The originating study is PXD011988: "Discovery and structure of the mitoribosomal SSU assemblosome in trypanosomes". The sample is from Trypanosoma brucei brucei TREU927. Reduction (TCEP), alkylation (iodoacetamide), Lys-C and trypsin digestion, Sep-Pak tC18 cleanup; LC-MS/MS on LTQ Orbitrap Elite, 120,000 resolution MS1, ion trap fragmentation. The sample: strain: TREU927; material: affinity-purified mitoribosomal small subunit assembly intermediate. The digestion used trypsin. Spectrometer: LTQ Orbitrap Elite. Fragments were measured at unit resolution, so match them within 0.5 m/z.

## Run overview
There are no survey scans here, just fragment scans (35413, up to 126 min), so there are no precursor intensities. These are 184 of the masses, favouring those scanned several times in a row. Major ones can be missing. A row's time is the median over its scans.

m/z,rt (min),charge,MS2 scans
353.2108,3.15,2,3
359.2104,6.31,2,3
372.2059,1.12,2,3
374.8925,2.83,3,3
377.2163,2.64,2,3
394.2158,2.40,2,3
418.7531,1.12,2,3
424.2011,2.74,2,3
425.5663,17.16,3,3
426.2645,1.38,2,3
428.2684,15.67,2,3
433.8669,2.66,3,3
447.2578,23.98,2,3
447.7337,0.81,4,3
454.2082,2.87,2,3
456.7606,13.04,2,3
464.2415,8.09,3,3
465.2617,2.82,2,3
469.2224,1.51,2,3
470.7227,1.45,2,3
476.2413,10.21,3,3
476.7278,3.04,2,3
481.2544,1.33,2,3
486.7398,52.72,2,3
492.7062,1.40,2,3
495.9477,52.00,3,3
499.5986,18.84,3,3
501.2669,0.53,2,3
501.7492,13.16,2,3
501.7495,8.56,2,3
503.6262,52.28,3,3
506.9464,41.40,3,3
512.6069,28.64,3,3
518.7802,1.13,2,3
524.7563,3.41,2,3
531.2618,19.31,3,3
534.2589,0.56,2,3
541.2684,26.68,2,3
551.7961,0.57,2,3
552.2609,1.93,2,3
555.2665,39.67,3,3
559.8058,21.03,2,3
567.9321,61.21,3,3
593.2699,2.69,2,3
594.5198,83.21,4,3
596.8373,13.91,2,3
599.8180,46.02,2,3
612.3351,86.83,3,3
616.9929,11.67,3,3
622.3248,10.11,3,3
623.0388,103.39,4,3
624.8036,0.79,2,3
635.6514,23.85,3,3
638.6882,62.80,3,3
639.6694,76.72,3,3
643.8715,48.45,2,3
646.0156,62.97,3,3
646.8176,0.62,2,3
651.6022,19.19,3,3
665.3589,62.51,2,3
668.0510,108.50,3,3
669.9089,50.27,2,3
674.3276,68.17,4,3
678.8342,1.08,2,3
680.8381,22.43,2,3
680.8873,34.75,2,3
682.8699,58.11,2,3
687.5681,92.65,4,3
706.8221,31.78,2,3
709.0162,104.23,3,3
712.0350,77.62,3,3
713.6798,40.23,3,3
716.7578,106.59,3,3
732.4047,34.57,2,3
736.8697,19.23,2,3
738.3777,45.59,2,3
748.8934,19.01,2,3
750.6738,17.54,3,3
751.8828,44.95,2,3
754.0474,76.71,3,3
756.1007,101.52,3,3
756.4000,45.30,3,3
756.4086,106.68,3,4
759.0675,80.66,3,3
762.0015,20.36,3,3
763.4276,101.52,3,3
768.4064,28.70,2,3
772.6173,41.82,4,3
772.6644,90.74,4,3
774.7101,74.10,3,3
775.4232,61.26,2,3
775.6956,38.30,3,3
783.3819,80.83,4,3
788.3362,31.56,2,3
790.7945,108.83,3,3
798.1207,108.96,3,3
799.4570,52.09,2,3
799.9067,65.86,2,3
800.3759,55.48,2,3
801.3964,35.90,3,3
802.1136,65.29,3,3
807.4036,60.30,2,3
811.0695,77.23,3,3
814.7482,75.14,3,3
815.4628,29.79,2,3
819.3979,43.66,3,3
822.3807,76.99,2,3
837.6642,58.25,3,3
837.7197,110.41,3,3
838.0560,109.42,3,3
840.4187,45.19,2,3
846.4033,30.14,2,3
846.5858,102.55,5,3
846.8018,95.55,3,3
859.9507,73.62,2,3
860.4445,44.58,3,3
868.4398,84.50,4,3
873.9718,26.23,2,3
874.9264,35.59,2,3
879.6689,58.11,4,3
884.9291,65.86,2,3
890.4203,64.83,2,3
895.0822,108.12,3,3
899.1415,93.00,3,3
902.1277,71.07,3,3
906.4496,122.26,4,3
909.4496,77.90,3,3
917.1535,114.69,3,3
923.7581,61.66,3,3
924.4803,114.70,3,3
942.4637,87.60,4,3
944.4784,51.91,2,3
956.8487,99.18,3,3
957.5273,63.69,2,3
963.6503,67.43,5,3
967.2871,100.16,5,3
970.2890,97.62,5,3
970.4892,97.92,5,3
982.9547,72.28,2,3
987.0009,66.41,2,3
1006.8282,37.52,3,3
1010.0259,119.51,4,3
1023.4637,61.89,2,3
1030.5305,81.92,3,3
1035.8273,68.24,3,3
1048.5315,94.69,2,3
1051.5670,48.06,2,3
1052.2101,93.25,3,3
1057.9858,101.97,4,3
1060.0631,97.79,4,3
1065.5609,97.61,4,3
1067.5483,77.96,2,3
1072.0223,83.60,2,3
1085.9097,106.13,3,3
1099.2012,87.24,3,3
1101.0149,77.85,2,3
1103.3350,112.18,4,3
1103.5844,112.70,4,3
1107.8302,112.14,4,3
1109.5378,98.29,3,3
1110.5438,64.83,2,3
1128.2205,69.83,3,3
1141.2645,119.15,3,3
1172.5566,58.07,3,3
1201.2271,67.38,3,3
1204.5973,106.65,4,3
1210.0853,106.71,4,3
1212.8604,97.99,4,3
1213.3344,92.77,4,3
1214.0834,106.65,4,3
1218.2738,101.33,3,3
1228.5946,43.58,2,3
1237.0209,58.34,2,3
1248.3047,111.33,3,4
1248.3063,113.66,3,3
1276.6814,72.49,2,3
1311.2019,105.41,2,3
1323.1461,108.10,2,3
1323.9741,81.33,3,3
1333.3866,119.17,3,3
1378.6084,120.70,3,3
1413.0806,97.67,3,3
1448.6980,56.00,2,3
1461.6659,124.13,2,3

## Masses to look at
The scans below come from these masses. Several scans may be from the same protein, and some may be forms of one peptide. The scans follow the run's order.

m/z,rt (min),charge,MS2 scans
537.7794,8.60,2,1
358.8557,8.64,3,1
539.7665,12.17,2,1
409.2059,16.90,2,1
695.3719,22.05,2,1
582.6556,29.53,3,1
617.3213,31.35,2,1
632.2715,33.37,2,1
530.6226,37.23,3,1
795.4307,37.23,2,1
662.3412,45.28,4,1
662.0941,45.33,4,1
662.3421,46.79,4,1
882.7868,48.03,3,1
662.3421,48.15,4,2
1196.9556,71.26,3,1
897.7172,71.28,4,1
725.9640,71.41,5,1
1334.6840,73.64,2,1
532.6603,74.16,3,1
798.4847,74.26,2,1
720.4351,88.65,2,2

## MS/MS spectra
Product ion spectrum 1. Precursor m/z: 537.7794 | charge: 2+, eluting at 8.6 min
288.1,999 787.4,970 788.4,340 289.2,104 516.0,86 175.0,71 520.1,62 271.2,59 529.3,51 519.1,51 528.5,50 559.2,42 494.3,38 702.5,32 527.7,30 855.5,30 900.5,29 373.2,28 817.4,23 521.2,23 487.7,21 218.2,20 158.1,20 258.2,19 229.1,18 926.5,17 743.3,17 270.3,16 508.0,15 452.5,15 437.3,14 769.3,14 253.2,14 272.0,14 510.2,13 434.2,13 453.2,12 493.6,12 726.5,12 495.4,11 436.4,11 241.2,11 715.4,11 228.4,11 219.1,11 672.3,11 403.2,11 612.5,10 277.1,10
Best candidate: TRDGELDLR
Probability correct: 99%
Alternative assignments: none close
Identified fragments: [(158.1, "y(1)-NH3"), (175.0, "y(1)"), (271.2, "y(2)-NH3"), (288.1, "y(2)"), (373.2, "b(3)"), (516.0, "y(4)"), (559.2, "b(5)"), (702.5, "y(6)"), (787.4, "b(7)"), (788.4, "b(7) isotope"), (817.4, "y(7)"), (900.5, "b(8)")]

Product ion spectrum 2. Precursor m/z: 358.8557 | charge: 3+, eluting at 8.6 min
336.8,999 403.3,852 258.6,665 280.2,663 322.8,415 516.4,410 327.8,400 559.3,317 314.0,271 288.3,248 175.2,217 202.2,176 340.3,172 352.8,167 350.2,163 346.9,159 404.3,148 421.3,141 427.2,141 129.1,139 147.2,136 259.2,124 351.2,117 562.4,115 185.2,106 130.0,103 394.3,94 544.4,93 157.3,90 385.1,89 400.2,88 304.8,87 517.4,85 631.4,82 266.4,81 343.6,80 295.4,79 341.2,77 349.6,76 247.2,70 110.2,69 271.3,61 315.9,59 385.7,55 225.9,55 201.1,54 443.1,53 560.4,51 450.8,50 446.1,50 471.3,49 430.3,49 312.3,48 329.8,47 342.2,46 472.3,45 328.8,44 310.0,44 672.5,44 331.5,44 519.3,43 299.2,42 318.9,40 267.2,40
Same neutral mass as scan 1, at another charge and at about the same time. Recurring here: that scan's b(5), y(1), y(2) and y(4).
Best candidate: TRDGELDLR
Probability correct: 99%
Alternative assignments: none close
Identified fragments: [(175.2, "y(1)"), (202.2, "y(3)++"), (258.6, "y(4)++"), (280.2, "b(5)++"), (288.3, "y(2)"), (327.8, "b(6)-H2O++"), (336.8, "b(6)++"), (394.3, "b(7)++"), (403.3, "y(3)"), (404.3, "y(3) isotope"), (430.3, "b(4)"), (450.8, "b(8)++"), (516.4, "y(4)"), (517.4, "y(4) isotope"), (559.3, "b(5)"), (560.4, "b(5) isotope"), (672.5, "b(6)")]

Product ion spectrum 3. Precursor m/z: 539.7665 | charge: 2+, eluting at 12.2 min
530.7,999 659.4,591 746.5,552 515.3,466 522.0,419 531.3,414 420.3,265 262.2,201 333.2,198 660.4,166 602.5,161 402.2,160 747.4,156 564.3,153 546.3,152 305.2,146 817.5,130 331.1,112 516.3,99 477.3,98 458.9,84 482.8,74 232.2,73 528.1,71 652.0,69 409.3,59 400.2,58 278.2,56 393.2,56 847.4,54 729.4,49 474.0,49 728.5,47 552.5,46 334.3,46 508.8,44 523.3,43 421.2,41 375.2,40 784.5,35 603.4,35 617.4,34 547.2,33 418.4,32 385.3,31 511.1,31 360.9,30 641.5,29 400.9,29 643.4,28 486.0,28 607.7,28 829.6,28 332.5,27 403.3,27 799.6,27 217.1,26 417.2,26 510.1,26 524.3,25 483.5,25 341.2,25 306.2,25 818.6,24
Best candidate: GGFASGSPSVGR
Probability correct: 99%
Alternative assignments: none close
Identified fragments: [(232.2, "y(2)"), (262.2, "b(3)"), (305.2, "a(4)"), (331.1, "y(3)"), (333.2, "b(4)"), (402.2, "b(5)-H2O"), (403.3, "b(5)-H2O isotope"), (418.4, "y(4)"), (420.3, "b(5)"), (421.2, "b(5) isotope"), (477.3, "b(6)"), (515.3, "y(5)"), (516.3, "y(5) isotope"), (530.7, "precursor-H2O++"), (546.3, "b(7)-H2O"), (547.2, "b(7)-H2O isotope"), (564.3, "b(7)"), (602.5, "y(6)"), (603.4, "y(6) isotope"), (641.5, "y(7)-H2O"), (659.4, "y(7)"), (660.4, "y(7) isotope"), (728.5, "y(8)-H2O"), (729.4, "y(8)-NH3"), (746.5, "y(8)"), (747.4, "y(8) isotope"), (817.5, "y(9)"), (818.6, "y(9) isotope"), (847.4, "b(10)")]

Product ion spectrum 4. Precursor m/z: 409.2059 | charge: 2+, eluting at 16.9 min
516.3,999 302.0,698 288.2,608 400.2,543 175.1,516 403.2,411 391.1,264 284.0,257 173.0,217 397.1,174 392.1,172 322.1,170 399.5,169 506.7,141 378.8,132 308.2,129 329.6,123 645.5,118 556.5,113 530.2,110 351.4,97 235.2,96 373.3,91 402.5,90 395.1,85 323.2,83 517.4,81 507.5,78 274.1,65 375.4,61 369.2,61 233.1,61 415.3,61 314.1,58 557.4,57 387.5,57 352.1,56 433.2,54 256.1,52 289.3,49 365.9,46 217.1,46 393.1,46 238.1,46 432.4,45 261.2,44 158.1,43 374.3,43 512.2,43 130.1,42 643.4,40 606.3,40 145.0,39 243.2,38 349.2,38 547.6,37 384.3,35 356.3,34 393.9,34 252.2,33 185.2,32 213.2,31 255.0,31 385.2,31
Against scan 1, the neutral mass is about 257.15 Da lighter. The peaks in common include scan 1's y(1), y(2) and y(4). Moved by the same mass: scan 1's b(5) to 302.0 (b(3) here), b(7) to 530.2 (b(5) here), b(8) to 643.4 (b(6) here).
Best candidate: DGELDLR
Probability correct: 99%
Alternative assignments: none close
Identified fragments: [(145.0, "a(2)"), (158.1, "y(1)-NH3"), (173.0, "b(2)"), (175.1, "y(1)"), (274.1, "a(3)"), (284.0, "b(3)-H2O"), (288.2, "y(2)"), (302.0, "b(3)"), (397.1, "b(4)-H2O"), (400.2, "precursor-H2O++"), (403.2, "y(3)"), (415.3, "b(4)"), (512.2, "b(5)-H2O"), (516.3, "y(4)"), (517.4, "y(4) isotope"), (530.2, "b(5)"), (643.4, "b(6)"), (645.5, "y(5)")]

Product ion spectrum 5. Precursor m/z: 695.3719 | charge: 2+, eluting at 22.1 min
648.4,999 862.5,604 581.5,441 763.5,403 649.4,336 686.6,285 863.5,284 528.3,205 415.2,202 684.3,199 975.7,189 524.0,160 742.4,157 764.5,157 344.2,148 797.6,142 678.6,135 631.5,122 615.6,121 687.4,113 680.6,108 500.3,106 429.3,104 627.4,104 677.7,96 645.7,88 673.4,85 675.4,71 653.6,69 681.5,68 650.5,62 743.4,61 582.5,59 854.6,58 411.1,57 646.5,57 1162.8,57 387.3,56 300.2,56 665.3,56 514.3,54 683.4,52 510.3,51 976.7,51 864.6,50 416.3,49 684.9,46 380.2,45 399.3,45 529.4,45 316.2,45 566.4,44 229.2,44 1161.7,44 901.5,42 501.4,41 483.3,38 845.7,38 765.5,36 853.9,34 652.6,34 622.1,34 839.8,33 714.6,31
Best candidate: VEDAIVDPTFKR
Probability correct: 99%
Alternative assignments: none close
Identified fragments: [(229.2, "b(2)"), (316.2, "a(3)"), (344.2, "b(3)"), (387.3, "a(4)"), (415.2, "b(4)"), (416.3, "b(4) isotope"), (500.3, "a(5)"), (510.3, "b(5)-H2O"), (524.0, "y(9)++"), (528.3, "b(5)"), (529.4, "b(5) isotope"), (581.5, "y(10)++"), (627.4, "b(6)"), (631.5, "y(5)-NH3"), (648.4, "y(5)"), (649.4, "y(5) isotope"), (686.6, "precursor-H2O++"), (742.4, "b(7)"), (743.4, "b(7) isotope"), (763.5, "y(6)"), (764.5, "y(6) isotope"), (862.5, "y(7)"), (863.5, "y(7) isotope"), (975.7, "y(8)"), (976.7, "y(8) isotope"), (1161.7, "y(10)")]

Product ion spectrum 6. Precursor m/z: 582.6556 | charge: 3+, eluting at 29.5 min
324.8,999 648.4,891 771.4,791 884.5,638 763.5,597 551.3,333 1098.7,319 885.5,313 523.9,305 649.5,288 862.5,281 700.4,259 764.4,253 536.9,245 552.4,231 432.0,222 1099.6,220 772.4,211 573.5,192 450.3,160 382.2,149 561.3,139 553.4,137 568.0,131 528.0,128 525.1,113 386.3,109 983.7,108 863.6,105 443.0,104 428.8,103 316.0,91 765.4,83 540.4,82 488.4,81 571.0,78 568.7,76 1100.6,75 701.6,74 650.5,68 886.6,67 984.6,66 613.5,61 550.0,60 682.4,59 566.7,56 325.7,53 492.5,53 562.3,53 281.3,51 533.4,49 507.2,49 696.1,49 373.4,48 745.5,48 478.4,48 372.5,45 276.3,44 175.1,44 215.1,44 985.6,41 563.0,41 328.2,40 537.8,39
Against scan 5, this peptide measures about 356.22 Da heavier. The peaks in common include that scan's y(5), y(6), y(7) and y(9)++. Shifted by that mass: scan 5's b(3) to 700.4 (b(6) here), b(4) to 771.4 (b(7) here), b(5) to 884.5 (b(8) here), b(6) to 983.7 (b(9) here), b(7) to 1098.7 (b(10) here).
Best candidate: SIRVEDAIVDPTFKR
Probability correct: 99%
Alternative assignments: none close
Identified fragments: [(175.1, "y(1)"), (276.3, "y(4)++"), (324.8, "y(5)++"), (382.2, "y(6)++ or y(10)-H2O+++"), (386.3, "b(7)++"), (432.0, "y(7)++"), (443.0, "b(8)++"), (450.3, "y(3)"), (488.4, "y(8)++"), (492.5, "b(9)++"), (523.9, "y(9)++"), (533.4, "y(4)-H2O"), (550.0, "b(10)++"), (551.3, "y(4)"), (648.4, "y(5)"), (649.5, "y(5) isotope"), (682.4, "b(6)-H2O"), (700.4, "b(6)"), (701.6, "b(6) isotope"), (745.5, "y(6)-H2O"), (763.5, "y(6)"), (764.4, "y(6) isotope"), (771.4, "b(7)"), (772.4, "b(7) isotope"), (862.5, "y(7)"), (863.6, "y(7) isotope"), (884.5, "b(8)"), (885.5, "b(8) isotope"), (983.7, "b(9)"), (984.6, "b(9) isotope"), (1098.7, "b(10)"), (1099.6, "b(10) isotope")]

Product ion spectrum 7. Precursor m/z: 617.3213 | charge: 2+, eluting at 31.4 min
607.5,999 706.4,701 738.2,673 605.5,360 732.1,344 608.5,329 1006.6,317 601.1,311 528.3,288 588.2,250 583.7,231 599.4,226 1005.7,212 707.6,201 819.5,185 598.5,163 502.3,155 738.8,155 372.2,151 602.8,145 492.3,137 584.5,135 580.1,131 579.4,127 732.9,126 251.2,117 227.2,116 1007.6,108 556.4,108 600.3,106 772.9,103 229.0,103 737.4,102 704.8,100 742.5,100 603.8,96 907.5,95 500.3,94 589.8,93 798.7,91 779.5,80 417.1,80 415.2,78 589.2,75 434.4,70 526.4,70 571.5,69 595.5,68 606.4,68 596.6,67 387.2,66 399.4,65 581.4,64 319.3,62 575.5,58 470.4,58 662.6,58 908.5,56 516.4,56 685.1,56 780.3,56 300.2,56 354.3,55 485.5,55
Compared with scan 5, this peptide measures about 156.10 Da lighter. The peaks in common include scan 5's b(2), b(4), b(5) and b(7). Shifted by that mass: scan 5's y(5) to 492.3 (y(4) here), y(6) to 607.5 (y(5) here), y(7) to 706.4 (y(6) here), y(8) to 819.5 (y(7) here), y(10) to 1005.7 (y(9) here).
Best candidate: VEDAIVDPTFK
Probability correct: 99%
Alternative assignments: none close
Identified fragments: [(229.0, "b(2)"), (387.2, "a(4)"), (415.2, "b(4)"), (492.3, "y(4)"), (528.3, "b(5)"), (607.5, "y(5)"), (706.4, "y(6)"), (707.6, "y(6) isotope"), (742.5, "b(7)"), (819.5, "y(7)"), (1005.7, "y(9)")]

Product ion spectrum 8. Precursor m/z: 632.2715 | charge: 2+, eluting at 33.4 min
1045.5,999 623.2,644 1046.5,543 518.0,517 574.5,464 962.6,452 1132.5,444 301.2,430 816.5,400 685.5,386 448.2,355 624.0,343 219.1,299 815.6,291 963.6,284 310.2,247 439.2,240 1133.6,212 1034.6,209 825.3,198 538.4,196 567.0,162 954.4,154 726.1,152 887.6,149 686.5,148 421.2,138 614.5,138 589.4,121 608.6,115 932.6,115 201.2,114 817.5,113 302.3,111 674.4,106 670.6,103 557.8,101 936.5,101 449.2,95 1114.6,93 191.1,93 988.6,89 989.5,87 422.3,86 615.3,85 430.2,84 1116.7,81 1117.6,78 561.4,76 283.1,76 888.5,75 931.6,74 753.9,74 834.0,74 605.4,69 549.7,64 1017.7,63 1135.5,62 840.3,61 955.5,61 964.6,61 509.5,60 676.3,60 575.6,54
Best candidate: MSGGDMFVEYK
Probability correct: 99%
Alternative assignments: none close
Identified fragments: [(191.1, "a(2)"), (201.2, "b(2)-H2O"), (219.1, "b(2)"), (310.2, "y(2)"), (421.2, "y(3)-H2O"), (430.2, "b(5)-H2O"), (439.2, "y(3)"), (448.2, "b(5)"), (449.2, "b(5) isotope"), (538.4, "y(4)"), (567.0, "y(10)++"), (623.2, "precursor-H2O++"), (685.5, "y(5)"), (686.5, "y(5) isotope"), (816.5, "y(6)"), (817.5, "y(6) isotope"), (825.3, "b(8)"), (931.6, "y(7)"), (936.5, "b(9)-H2O"), (954.4, "b(9)"), (955.5, "b(9) isotope"), (988.6, "y(8)"), (1045.5, "y(9)"), (1046.5, "y(9) isotope"), (1132.5, "y(10)"), (1133.6, "y(10) isotope")]

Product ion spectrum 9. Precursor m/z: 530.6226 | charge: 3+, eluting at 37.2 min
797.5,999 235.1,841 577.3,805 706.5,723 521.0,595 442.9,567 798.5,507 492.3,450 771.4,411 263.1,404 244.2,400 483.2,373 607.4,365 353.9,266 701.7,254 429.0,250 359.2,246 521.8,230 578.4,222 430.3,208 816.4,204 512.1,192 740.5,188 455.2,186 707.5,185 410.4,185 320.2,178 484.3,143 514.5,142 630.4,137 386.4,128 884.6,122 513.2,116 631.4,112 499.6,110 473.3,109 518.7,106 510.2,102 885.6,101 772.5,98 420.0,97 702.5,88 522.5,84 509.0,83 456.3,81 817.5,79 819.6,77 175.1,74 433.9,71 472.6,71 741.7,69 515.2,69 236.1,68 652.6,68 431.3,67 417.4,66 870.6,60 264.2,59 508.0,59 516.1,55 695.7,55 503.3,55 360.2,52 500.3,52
Relative to scan 6, the neutral mass is about 156.10 Da lighter. The peaks in common include scan 6's b(7), b(7)++, b(8) and b(8)++. Moved by the same mass, divided by the ion's charge: that scan's y(5) to 492.3 (y(4) here), y(6) to 607.4 (y(5) here), y(7) to 706.5 (y(6) here), y(7)++ to 353.9 (y(6)++ here), y(8)++ to 410.4 (y(7)++ here).
Best candidate: SIRVEDAIVDPTFK
Probability correct: 99%
Alternative assignments: none close
Identified fragments: [(353.9, "y(6)++"), (386.4, "b(7)++"), (410.4, "y(7)++"), (433.9, "b(8)-H2O++"), (442.9, "b(8)++"), (492.3, "y(4)"), (503.3, "y(9)++"), (607.4, "y(5)"), (695.7, "y(12)++"), (706.5, "y(6)"), (707.5, "y(6) isotope"), (771.4, "b(7)"), (772.5, "b(7) isotope"), (819.6, "y(7)"), (884.6, "b(8)")]

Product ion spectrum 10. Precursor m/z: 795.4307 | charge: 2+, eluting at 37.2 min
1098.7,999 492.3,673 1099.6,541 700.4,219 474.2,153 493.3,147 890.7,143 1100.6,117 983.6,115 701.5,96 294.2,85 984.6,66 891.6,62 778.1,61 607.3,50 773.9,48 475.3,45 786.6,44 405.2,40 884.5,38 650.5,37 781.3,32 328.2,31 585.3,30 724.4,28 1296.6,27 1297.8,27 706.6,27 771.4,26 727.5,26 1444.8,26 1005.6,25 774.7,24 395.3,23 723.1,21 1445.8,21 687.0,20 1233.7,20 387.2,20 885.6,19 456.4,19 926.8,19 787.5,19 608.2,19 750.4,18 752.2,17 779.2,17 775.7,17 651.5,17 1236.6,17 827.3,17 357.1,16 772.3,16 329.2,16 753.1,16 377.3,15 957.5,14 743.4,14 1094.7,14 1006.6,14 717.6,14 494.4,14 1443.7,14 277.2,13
Same neutral mass as scan 9, in a different charge state and at about the same time. The peaks in common include scan 9's b(7), b(8), y(4), y(5) and y(6).
Best candidate: SIRVEDAIVDPTFK
Probability correct: 99%
Alternative assignments: none close
Identified fragments: [(294.2, "y(2)"), (395.3, "y(3)"), (474.2, "y(4)-H2O"), (492.3, "y(4)"), (493.3, "y(4) isotope"), (585.3, "b(5)"), (607.3, "y(5)"), (608.2, "y(5) isotope"), (700.4, "b(6)"), (701.5, "b(6) isotope"), (706.6, "y(6)"), (771.4, "b(7)"), (772.3, "b(7) isotope"), (786.6, "precursor-H2O++"), (884.5, "b(8)"), (885.6, "b(8) isotope"), (890.7, "y(8)"), (891.6, "y(8) isotope"), (983.6, "b(9)"), (984.6, "b(9) isotope"), (1005.6, "y(9)"), (1006.6, "y(9) isotope"), (1098.7, "b(10)"), (1099.6, "b(10) isotope"), (1296.6, "b(12)"), (1297.8, "b(12) isotope"), (1443.7, "b(13)")]

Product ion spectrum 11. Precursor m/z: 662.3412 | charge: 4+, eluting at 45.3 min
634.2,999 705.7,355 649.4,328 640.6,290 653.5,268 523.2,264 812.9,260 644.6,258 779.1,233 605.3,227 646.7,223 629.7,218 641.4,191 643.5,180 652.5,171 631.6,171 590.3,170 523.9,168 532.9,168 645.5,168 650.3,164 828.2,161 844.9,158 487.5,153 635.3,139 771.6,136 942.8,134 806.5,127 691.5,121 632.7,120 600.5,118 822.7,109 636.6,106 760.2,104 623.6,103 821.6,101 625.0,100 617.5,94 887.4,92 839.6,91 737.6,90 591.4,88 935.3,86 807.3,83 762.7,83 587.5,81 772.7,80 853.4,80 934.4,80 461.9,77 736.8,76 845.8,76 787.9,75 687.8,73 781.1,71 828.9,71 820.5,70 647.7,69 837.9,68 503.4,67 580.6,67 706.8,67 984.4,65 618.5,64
Best candidate: LPTGYFVEETVHVSLPN(deam)ATSNGGKK
Probability correct: 20%
Alternative assignments: LPTGYFVEETVHVSLPNATSNGGKK at M+1 - 10%; LPTGYFVEETVHVSLPNATSN(deam)GGKK - 5%; something else - 65%
Identified fragments, taking the likeliest candidate: [(503.4, "y(5)"), (590.3, "y(6)"), (591.4, "y(6) isotope"), (691.5, "y(7)"), (705.7, "y(14)++ or y(20)+++"), (736.8, "b(13)++"), (935.3, "y(18)++"), (984.4, "y(19)++")]

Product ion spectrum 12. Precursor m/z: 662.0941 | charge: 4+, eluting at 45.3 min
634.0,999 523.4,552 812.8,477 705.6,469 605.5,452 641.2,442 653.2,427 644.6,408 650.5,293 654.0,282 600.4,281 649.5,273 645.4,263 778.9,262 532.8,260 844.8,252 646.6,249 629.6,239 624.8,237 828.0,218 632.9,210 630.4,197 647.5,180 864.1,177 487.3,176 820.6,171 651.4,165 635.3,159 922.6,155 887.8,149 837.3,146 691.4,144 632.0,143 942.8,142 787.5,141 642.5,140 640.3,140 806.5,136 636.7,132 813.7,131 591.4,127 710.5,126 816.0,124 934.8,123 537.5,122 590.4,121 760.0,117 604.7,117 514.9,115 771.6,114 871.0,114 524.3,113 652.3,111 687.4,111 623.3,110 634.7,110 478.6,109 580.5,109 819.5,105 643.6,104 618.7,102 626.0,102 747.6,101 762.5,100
Best candidate: LPTGYFVEETVHVSLPNATSNGGKK
Probability correct: 99%
Alternative assignments: none close
Identified fragments: [(590.4, "y(6)"), (687.4, "b(12)++"), (691.4, "y(7)"), (705.6, "y(14)++ or y(20)+++"), (762.5, "y(8)"), (812.8, "y(23)+++"), (934.8, "y(18)++"), (942.8, "b(17)++")]

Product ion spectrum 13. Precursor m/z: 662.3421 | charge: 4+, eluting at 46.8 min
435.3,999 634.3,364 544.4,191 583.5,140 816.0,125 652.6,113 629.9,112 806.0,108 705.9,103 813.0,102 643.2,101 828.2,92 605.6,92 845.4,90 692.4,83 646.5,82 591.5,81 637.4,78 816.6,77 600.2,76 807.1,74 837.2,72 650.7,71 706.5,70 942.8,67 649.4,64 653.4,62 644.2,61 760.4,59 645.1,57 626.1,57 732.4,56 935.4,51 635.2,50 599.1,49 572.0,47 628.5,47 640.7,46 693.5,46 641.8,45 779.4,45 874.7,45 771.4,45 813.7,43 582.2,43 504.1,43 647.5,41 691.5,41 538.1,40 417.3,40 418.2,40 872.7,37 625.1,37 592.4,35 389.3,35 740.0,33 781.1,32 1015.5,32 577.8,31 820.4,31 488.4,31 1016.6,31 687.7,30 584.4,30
Best candidate: LPTGYFVEETVHVSLPNATSN(deam)GGKK
Probability correct: 85%
Alternative assignments: something else - 15%
Identified fragments: [(389.3, "y(4)"), (544.4, "y(11)++"), (591.5, "y(6)"), (592.4, "y(6) isotope"), (692.4, "y(7)"), (693.5, "y(7) isotope"), (705.9, "y(14)++ or y(20)+++"), (806.0, "y(16)++"), (813.0, "y(23)+++"), (828.2, "b(15)-H2O++ or b(24)-H2O+++"), (845.4, "y(24)+++")]

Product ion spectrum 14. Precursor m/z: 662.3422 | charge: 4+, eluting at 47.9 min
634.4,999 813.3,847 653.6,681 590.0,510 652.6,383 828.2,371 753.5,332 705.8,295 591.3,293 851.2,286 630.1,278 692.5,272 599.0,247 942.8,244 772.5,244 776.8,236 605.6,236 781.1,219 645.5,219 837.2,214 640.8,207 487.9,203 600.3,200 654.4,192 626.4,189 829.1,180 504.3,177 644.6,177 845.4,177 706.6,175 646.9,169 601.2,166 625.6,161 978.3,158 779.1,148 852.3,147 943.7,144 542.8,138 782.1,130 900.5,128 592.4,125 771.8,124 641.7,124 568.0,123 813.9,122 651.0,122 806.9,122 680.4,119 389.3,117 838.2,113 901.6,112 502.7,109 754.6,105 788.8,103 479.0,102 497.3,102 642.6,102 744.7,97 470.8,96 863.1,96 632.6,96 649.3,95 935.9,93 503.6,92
Best candidate: LPTGYFVEETVHVSLPNATSN(deam)GGKK
Probability correct: 30%
Alternative assignments: something else - 70%
Identified fragments: [(389.3, "y(4)"), (504.3, "y(5)"), (692.5, "y(7)"), (705.8, "y(14)++ or y(20)+++"), (828.2, "b(15)-H2O++ or b(24)-H2O+++"), (837.2, "b(15)++"), (942.8, "b(17)++"), (978.3, "b(18)++")]

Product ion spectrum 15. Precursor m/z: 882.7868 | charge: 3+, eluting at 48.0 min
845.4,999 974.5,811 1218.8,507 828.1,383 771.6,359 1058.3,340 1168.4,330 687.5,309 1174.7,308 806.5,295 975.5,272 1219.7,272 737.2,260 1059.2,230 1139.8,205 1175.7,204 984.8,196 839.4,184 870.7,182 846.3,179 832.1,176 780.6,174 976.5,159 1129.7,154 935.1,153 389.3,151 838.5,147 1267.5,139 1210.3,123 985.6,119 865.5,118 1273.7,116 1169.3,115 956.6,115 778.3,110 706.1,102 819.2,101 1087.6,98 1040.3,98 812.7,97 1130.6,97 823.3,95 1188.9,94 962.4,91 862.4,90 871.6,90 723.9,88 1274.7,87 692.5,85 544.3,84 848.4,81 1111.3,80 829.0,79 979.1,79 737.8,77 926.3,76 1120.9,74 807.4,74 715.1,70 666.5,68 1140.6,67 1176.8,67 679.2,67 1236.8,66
Same neutral mass as scan 13, in a different charge state. Recurring here: that scan's y(4), y(7), y(11)++ and y(24)+++.
Best candidate: LPTGYFVEETVHVSLPNATSN(deam)GGKK
Probability correct: 95%
Alternative assignments: none close
Identified fragments: [(389.3, "y(4)"), (544.3, "y(11)++"), (679.2, "b(6)"), (687.5, "b(12)++"), (692.5, "y(7)"), (706.1, "y(14)++ or y(20)+++"), (737.2, "b(13)++"), (771.6, "b(14)-H2O++"), (778.3, "b(7)"), (780.6, "b(14)++"), (828.1, "b(15)-H2O++"), (845.4, "y(24)+++"), (870.7, "y(17)++"), (935.1, "y(18)++"), (974.5, "y(10)"), (975.5, "y(10) isotope"), (984.8, "y(19)++"), (1058.3, "y(20)++"), (1087.6, "y(11)"), (1129.7, "b(21)++"), (1139.8, "y(21)++"), (1168.4, "y(22)++"), (1174.7, "y(12)"), (1175.7, "y(12) isotope"), (1218.8, "y(23)++"), (1236.8, "b(11)"), (1267.5, "y(24)++"), (1273.7, "y(13)"), (1274.7, "y(13) isotope")]

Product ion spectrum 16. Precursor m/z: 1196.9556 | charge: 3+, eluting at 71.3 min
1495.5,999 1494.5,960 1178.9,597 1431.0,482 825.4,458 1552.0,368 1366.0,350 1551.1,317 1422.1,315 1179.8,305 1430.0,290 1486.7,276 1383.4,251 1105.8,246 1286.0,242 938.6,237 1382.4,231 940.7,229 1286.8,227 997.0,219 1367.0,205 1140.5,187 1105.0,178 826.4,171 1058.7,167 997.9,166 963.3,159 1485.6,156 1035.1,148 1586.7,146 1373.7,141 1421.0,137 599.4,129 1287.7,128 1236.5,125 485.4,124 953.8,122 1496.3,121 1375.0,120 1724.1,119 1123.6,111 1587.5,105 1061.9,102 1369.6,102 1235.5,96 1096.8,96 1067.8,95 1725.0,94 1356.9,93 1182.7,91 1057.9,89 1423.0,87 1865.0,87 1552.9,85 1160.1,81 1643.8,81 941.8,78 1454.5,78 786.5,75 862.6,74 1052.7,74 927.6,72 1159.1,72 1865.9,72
Best candidate: LGMDAIEQC(cam)TLFSELRPGGLLYGKLPENPNVR at M+1
Probability correct: 99%
Alternative assignments: none close
Identified fragments: [(485.4, "y(4)"), (599.4, "y(5)"), (786.5, "y(21)+++"), (825.4, "y(7)"), (826.4, "y(7) isotope"), (862.6, "y(16)++"), (938.6, "y(8)"), (940.7, "y(17)++"), (953.8, "y(25)+++"), (1052.7, "y(19)-H2O++"), (1057.9, "y(28)+++"), (1061.9, "y(19)++"), (1067.8, "b(29)+++"), (1105.0, "y(20)++"), (1123.6, "y(10)"), (1159.1, "y(31)+++"), (1178.9, "y(21)++"), (1235.5, "y(22)++"), (1286.0, "y(23)++"), (1356.9, "y(24)-H2O++"), (1366.0, "y(24)++"), (1382.4, "b(25)++"), (1421.0, "y(25)-H2O++"), (1422.1, "b(26)-H2O++"), (1430.0, "y(25)++"), (1431.0, "b(26)++"), (1494.5, "y(26)++"), (1495.5, "b(27)++"), (1551.1, "y(27)++"), (1552.0, "b(28)++ or y(14)-H2O"), (1586.7, "y(28)++"), (1643.8, "y(29)++"), (1724.1, "y(16)"), (1725.0, "y(16) isotope"), (1865.0, "b(16)"), (1865.9, "b(16) isotope")]

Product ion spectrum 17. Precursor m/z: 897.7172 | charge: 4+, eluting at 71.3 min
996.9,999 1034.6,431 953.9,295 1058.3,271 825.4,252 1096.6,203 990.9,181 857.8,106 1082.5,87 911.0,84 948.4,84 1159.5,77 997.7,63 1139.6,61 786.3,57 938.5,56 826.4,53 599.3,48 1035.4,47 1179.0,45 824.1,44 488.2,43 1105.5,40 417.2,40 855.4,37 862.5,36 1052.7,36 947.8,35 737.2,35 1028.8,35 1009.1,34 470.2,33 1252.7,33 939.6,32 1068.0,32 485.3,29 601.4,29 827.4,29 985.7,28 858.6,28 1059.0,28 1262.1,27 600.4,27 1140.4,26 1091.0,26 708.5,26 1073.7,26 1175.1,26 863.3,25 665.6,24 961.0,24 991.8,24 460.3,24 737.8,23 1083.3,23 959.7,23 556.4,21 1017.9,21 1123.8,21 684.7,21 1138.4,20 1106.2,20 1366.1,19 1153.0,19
Best candidate: LGMDAIEQC(cam)TLFSELRPGGLLYGKLPENPNVR
Probability correct: 99%
Alternative assignments: none close
Identified fragments: [(417.2, "b(4)"), (485.3, "y(4)"), (488.2, "b(5)"), (599.3, "y(5)"), (601.4, "b(6)"), (825.4, "y(7)"), (826.4, "y(7) isotope"), (857.8, "y(23)+++"), (862.5, "y(16)++"), (911.0, "y(24)+++"), (938.5, "y(8)"), (939.6, "y(8) isotope"), (953.9, "y(25)+++"), (990.9, "y(26)-H2O+++ or y(26)-NH3+++"), (996.9, "y(18)++ or y(26)+++"), (1034.6, "y(27)+++"), (1058.3, "y(28)+++"), (1123.8, "y(10)")]

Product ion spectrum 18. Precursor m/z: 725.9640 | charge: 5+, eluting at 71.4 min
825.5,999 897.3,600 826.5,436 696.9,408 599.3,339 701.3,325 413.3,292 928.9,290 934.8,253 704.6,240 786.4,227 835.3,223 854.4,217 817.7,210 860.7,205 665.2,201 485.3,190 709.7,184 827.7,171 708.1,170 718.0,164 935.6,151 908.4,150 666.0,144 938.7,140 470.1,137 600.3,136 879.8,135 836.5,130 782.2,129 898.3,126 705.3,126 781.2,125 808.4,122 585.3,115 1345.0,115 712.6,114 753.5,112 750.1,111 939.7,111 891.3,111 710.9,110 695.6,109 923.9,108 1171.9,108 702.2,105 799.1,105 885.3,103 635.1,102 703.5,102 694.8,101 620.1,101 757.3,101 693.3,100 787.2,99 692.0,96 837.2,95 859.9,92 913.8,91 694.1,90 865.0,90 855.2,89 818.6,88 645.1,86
Best candidate: no reliable match

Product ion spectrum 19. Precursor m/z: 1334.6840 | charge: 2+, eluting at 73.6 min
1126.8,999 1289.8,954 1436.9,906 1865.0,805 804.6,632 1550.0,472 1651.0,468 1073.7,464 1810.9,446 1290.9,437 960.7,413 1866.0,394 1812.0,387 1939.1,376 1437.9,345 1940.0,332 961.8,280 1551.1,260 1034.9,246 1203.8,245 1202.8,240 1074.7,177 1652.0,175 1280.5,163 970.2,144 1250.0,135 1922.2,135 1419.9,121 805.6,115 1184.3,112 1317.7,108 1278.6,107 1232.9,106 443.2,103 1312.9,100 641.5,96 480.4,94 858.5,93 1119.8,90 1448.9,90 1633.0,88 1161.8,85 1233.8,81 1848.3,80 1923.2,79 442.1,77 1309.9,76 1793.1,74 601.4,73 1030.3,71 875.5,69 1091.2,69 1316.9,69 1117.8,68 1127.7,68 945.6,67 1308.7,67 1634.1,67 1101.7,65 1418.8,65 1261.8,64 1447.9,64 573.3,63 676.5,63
Best candidate: LGMDAIEQC(cam)TLFSELRPGGLLYGK
Probability correct: 90%
Alternative assignments: none close
Identified fragments: [(480.4, "y(4)"), (573.3, "a(6)"), (601.4, "b(6)"), (804.6, "y(8)"), (805.6, "y(8) isotope"), (858.5, "b(8)"), (960.7, "y(9)"), (961.8, "y(9) isotope"), (970.2, "y(17)++"), (1034.9, "y(18)++"), (1073.7, "y(10)"), (1074.7, "y(10) isotope"), (1091.2, "y(19)++"), (1101.7, "b(10)-H2O"), (1117.8, "y(20)-H2O++"), (1119.8, "b(10)"), (1126.8, "y(20)++"), (1184.3, "y(21)++"), (1202.8, "y(11)"), (1250.0, "y(22)++"), (1261.8, "b(23)++"), (1278.6, "y(23)++"), (1289.8, "y(12)"), (1290.9, "y(12) isotope"), (1418.8, "y(13)-H2O"), (1419.9, "y(13)-NH3"), (1436.9, "y(13)"), (1437.9, "y(13) isotope"), (1448.9, "b(13)-H2O"), (1550.0, "y(14)"), (1551.1, "y(14) isotope"), (1633.0, "y(15)-H2O"), (1651.0, "y(15)"), (1652.0, "y(15) isotope"), (1793.1, "y(16)-H2O"), (1810.9, "y(16)"), (1812.0, "y(16) isotope"), (1865.0, "b(16)"), (1866.0, "b(16) isotope"), (1922.2, "y(17)-NH3"), (1923.2, "y(17)-NH3 isotope"), (1939.1, "y(17)"), (1940.0, "y(17) isotope")]

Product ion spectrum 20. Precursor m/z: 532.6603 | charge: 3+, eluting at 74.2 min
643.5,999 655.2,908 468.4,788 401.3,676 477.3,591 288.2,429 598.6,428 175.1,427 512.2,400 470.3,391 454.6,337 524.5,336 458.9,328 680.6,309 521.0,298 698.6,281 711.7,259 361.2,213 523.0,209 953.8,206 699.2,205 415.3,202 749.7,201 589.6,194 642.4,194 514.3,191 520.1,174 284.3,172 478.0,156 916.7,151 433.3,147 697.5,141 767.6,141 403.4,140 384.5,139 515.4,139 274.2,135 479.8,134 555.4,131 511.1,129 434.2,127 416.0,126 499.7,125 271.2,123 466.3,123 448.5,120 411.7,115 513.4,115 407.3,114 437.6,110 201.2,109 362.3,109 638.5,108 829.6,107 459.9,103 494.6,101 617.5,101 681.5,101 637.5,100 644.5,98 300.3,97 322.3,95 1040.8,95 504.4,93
Best candidate: RTVLPLSWLELLR
Probability correct: 99%
Alternative assignments: none close
Identified fragments: [(175.1, "y(1)"), (271.2, "y(2)-NH3"), (284.3, "b(5)++"), (288.2, "y(2)"), (322.3, "y(5)++"), (384.5, "b(7)++"), (401.3, "y(3)"), (415.3, "y(6)++"), (458.9, "y(7)++"), (468.4, "b(8)-H2O++"), (470.3, "b(4)"), (477.3, "b(8)++"), (589.6, "b(10)-H2O++"), (598.6, "b(10)++"), (643.5, "y(5)"), (644.5, "y(5) isotope"), (655.2, "b(11)++"), (680.6, "b(6)"), (681.5, "b(6) isotope"), (711.7, "b(12)++ or y(12)-H2O++"), (767.6, "b(7)"), (829.6, "y(6)"), (916.7, "y(7)"), (953.8, "b(8)")]

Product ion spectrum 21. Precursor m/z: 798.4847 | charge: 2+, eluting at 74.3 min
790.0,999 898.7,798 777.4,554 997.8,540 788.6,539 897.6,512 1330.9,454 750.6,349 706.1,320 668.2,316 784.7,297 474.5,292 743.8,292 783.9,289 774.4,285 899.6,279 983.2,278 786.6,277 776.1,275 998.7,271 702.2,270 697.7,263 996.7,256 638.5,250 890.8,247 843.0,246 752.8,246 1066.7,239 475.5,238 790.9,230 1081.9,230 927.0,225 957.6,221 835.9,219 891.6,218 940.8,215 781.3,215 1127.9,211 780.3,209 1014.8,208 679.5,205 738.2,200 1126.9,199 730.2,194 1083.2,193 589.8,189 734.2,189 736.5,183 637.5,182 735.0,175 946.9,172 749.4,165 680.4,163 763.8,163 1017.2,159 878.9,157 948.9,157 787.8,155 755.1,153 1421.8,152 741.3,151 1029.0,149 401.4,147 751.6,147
Best candidate: RTVLPLSWLELLR
Probability correct: 90%
Alternative assignments: none close
Identified fragments: [(401.4, "y(3)"), (749.4, "b(7)-H2O"), (1066.7, "b(9)"), (1421.8, "b(12)")]

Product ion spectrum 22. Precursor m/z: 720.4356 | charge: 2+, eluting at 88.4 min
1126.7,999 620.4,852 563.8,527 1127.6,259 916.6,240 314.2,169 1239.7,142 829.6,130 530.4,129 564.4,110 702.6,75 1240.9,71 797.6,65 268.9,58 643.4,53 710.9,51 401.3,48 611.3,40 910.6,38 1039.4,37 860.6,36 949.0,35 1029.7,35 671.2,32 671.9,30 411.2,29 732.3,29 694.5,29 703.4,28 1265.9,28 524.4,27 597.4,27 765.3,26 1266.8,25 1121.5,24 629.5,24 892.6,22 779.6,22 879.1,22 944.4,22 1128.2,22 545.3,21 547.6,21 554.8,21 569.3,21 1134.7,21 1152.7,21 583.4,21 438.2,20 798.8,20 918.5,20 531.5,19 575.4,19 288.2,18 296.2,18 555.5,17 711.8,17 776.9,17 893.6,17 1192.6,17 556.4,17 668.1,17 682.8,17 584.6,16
Against scan 21, this peptide measures about 156.10 Da lighter. Recurring here: scan 21's y(3). Shifted by that mass: scan 21's b(9) to 910.6 (b(8) here), b(12) to 1265.9 (b(11) here).
Best candidate: TVLPLSWLELLR
Probability correct: 99%
Alternative assignments: none close
Identified fragments: [(288.2, "y(2)"), (314.2, "b(3)"), (401.3, "y(3)"), (411.2, "b(4)"), (524.4, "b(5)"), (530.4, "y(4)"), (531.5, "y(4) isotope"), (563.8, "y(9)++"), (583.4, "a(6)"), (611.3, "b(6)"), (620.4, "y(10)++"), (643.4, "y(5)"), (797.6, "b(7)"), (798.8, "b(7) isotope"), (829.6, "y(6)"), (892.6, "b(8)-H2O"), (910.6, "b(8)"), (916.6, "y(7)"), (1029.7, "y(8)"), (1126.7, "y(9)"), (1127.6, "y(9) isotope"), (1134.7, "b(10)-H2O"), (1152.7, "b(10)"), (1239.7, "y(10)"), (1240.9, "y(10) isotope"), (1265.9, "b(11)"), (1266.8, "b(11) isotope")]

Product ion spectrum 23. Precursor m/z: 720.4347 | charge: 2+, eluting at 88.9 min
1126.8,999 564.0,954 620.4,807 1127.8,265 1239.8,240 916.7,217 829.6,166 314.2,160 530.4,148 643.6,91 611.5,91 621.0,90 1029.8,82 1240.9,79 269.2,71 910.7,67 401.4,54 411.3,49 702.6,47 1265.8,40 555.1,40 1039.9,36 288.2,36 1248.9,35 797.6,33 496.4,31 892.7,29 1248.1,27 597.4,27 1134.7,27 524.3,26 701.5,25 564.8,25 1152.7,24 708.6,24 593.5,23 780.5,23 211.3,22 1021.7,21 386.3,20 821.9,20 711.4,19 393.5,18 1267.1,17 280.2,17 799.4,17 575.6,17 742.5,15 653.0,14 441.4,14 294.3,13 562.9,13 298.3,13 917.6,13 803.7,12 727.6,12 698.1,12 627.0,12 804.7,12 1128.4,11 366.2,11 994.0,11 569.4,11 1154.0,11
The same precursor as scan 22 and at about the same time. Shared peaks include scan 22's y(5), y(6), y(7), y(8), y(9), y(9)++, y(10) and y(10)++.
Best candidate: TVLPLSWLELLR
Probability correct: 99%
Alternative assignments: none close
Identified fragments: [(288.2, "y(2)"), (314.2, "b(3)"), (401.4, "y(3)"), (411.3, "b(4)"), (496.4, "a(5)"), (524.3, "b(5)"), (530.4, "y(4)"), (564.0, "y(9)++"), (593.5, "b(6)-H2O"), (611.5, "b(6)"), (620.4, "y(10)++"), (643.6, "y(5)"), (797.6, "b(7)"), (829.6, "y(6)"), (892.7, "b(8)-H2O"), (910.7, "b(8)"), (916.7, "y(7)"), (917.6, "y(7) isotope"), (1021.7, "b(9)-H2O"), (1029.8, "y(8)"), (1039.9, "b(9)"), (1126.8, "y(9)"), (1127.8, "y(9) isotope"), (1134.7, "b(10)-H2O"), (1152.7, "b(10)"), (1239.8, "y(10)"), (1240.9, "y(10) isotope"), (1265.8, "b(11)")]

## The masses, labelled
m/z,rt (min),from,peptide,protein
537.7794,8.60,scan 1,TRDGELDLR,Trans-sialidase (Q38D60)
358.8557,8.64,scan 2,TRDGELDLR,Trans-sialidase (Q38D60)
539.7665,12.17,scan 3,GGFASGSPSVGR,Trans-sialidase (Q38D60)
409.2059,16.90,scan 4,DGELDLR,Trans-sialidase (Q38D60)
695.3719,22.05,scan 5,VEDAIVDPTFKR,Trans-sialidase (Q38D60)
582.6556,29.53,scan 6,SIRVEDAIVDPTFKR,Trans-sialidase (Q38D60)
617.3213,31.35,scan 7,VEDAIVDPTFK,Trans-sialidase (Q38D60)
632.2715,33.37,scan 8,MSGGDMFVEYK,Trans-sialidase (Q38D60)
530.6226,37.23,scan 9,SIRVEDAIVDPTFK,Trans-sialidase (Q38D60)
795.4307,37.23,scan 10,SIRVEDAIVDPTFK,Trans-sialidase (Q38D60)
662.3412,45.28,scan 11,LPTGYFVEETVHVSLPN(deam)ATSNGGKK (only a guess),"Trans-sialidase (Q38D60), if the peptide is right"
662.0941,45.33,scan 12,LPTGYFVEETVHVSLPNATSNGGKK,Trans-sialidase (Q38D60)
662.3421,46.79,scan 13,LPTGYFVEETVHVSLPNATSN(deam)GGKK,Trans-sialidase (Q38D60)
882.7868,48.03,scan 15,LPTGYFVEETVHVSLPNATSN(deam)GGKK,Trans-sialidase (Q38D60)
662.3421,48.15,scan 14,LPTGYFVEETVHVSLPNATSN(deam)GGKK (only a guess),"Trans-sialidase (Q38D60), if the peptide is right"
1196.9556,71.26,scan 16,LGMDAIEQC(cam)TLFSELRPGGLLYGKLPENPNVR at M+1,Trans-sialidase (Q38D60)
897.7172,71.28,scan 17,LGMDAIEQC(cam)TLFSELRPGGLLYGKLPENPNVR,Trans-sialidase (Q38D60)
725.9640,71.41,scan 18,not assigned,-
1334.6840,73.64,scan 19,LGMDAIEQC(cam)TLFSELRPGGLLYGK,Trans-sialidase (Q38D60)
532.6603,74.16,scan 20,RTVLPLSWLELLR,Trans-sialidase (Q38D60)
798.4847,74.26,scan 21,RTVLPLSWLELLR,Trans-sialidase (Q38D60)
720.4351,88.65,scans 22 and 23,TVLPLSWLELLR,Trans-sialidase (Q38D60)

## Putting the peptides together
- Scans 1, 2, 3, 4, 5, 6, 7, 8, 9, 10, 12, 13, 15, 16, 17, 19, 20, 21, 22 and 23: 13 peptides of Trans-sialidase (Tb09.211.4510, Q38D60). These scans cover residues 12-22, 31-57, 63-87, 94-105 and 143-183 of its 293 residues. Scans 11 and 14 may belong here too.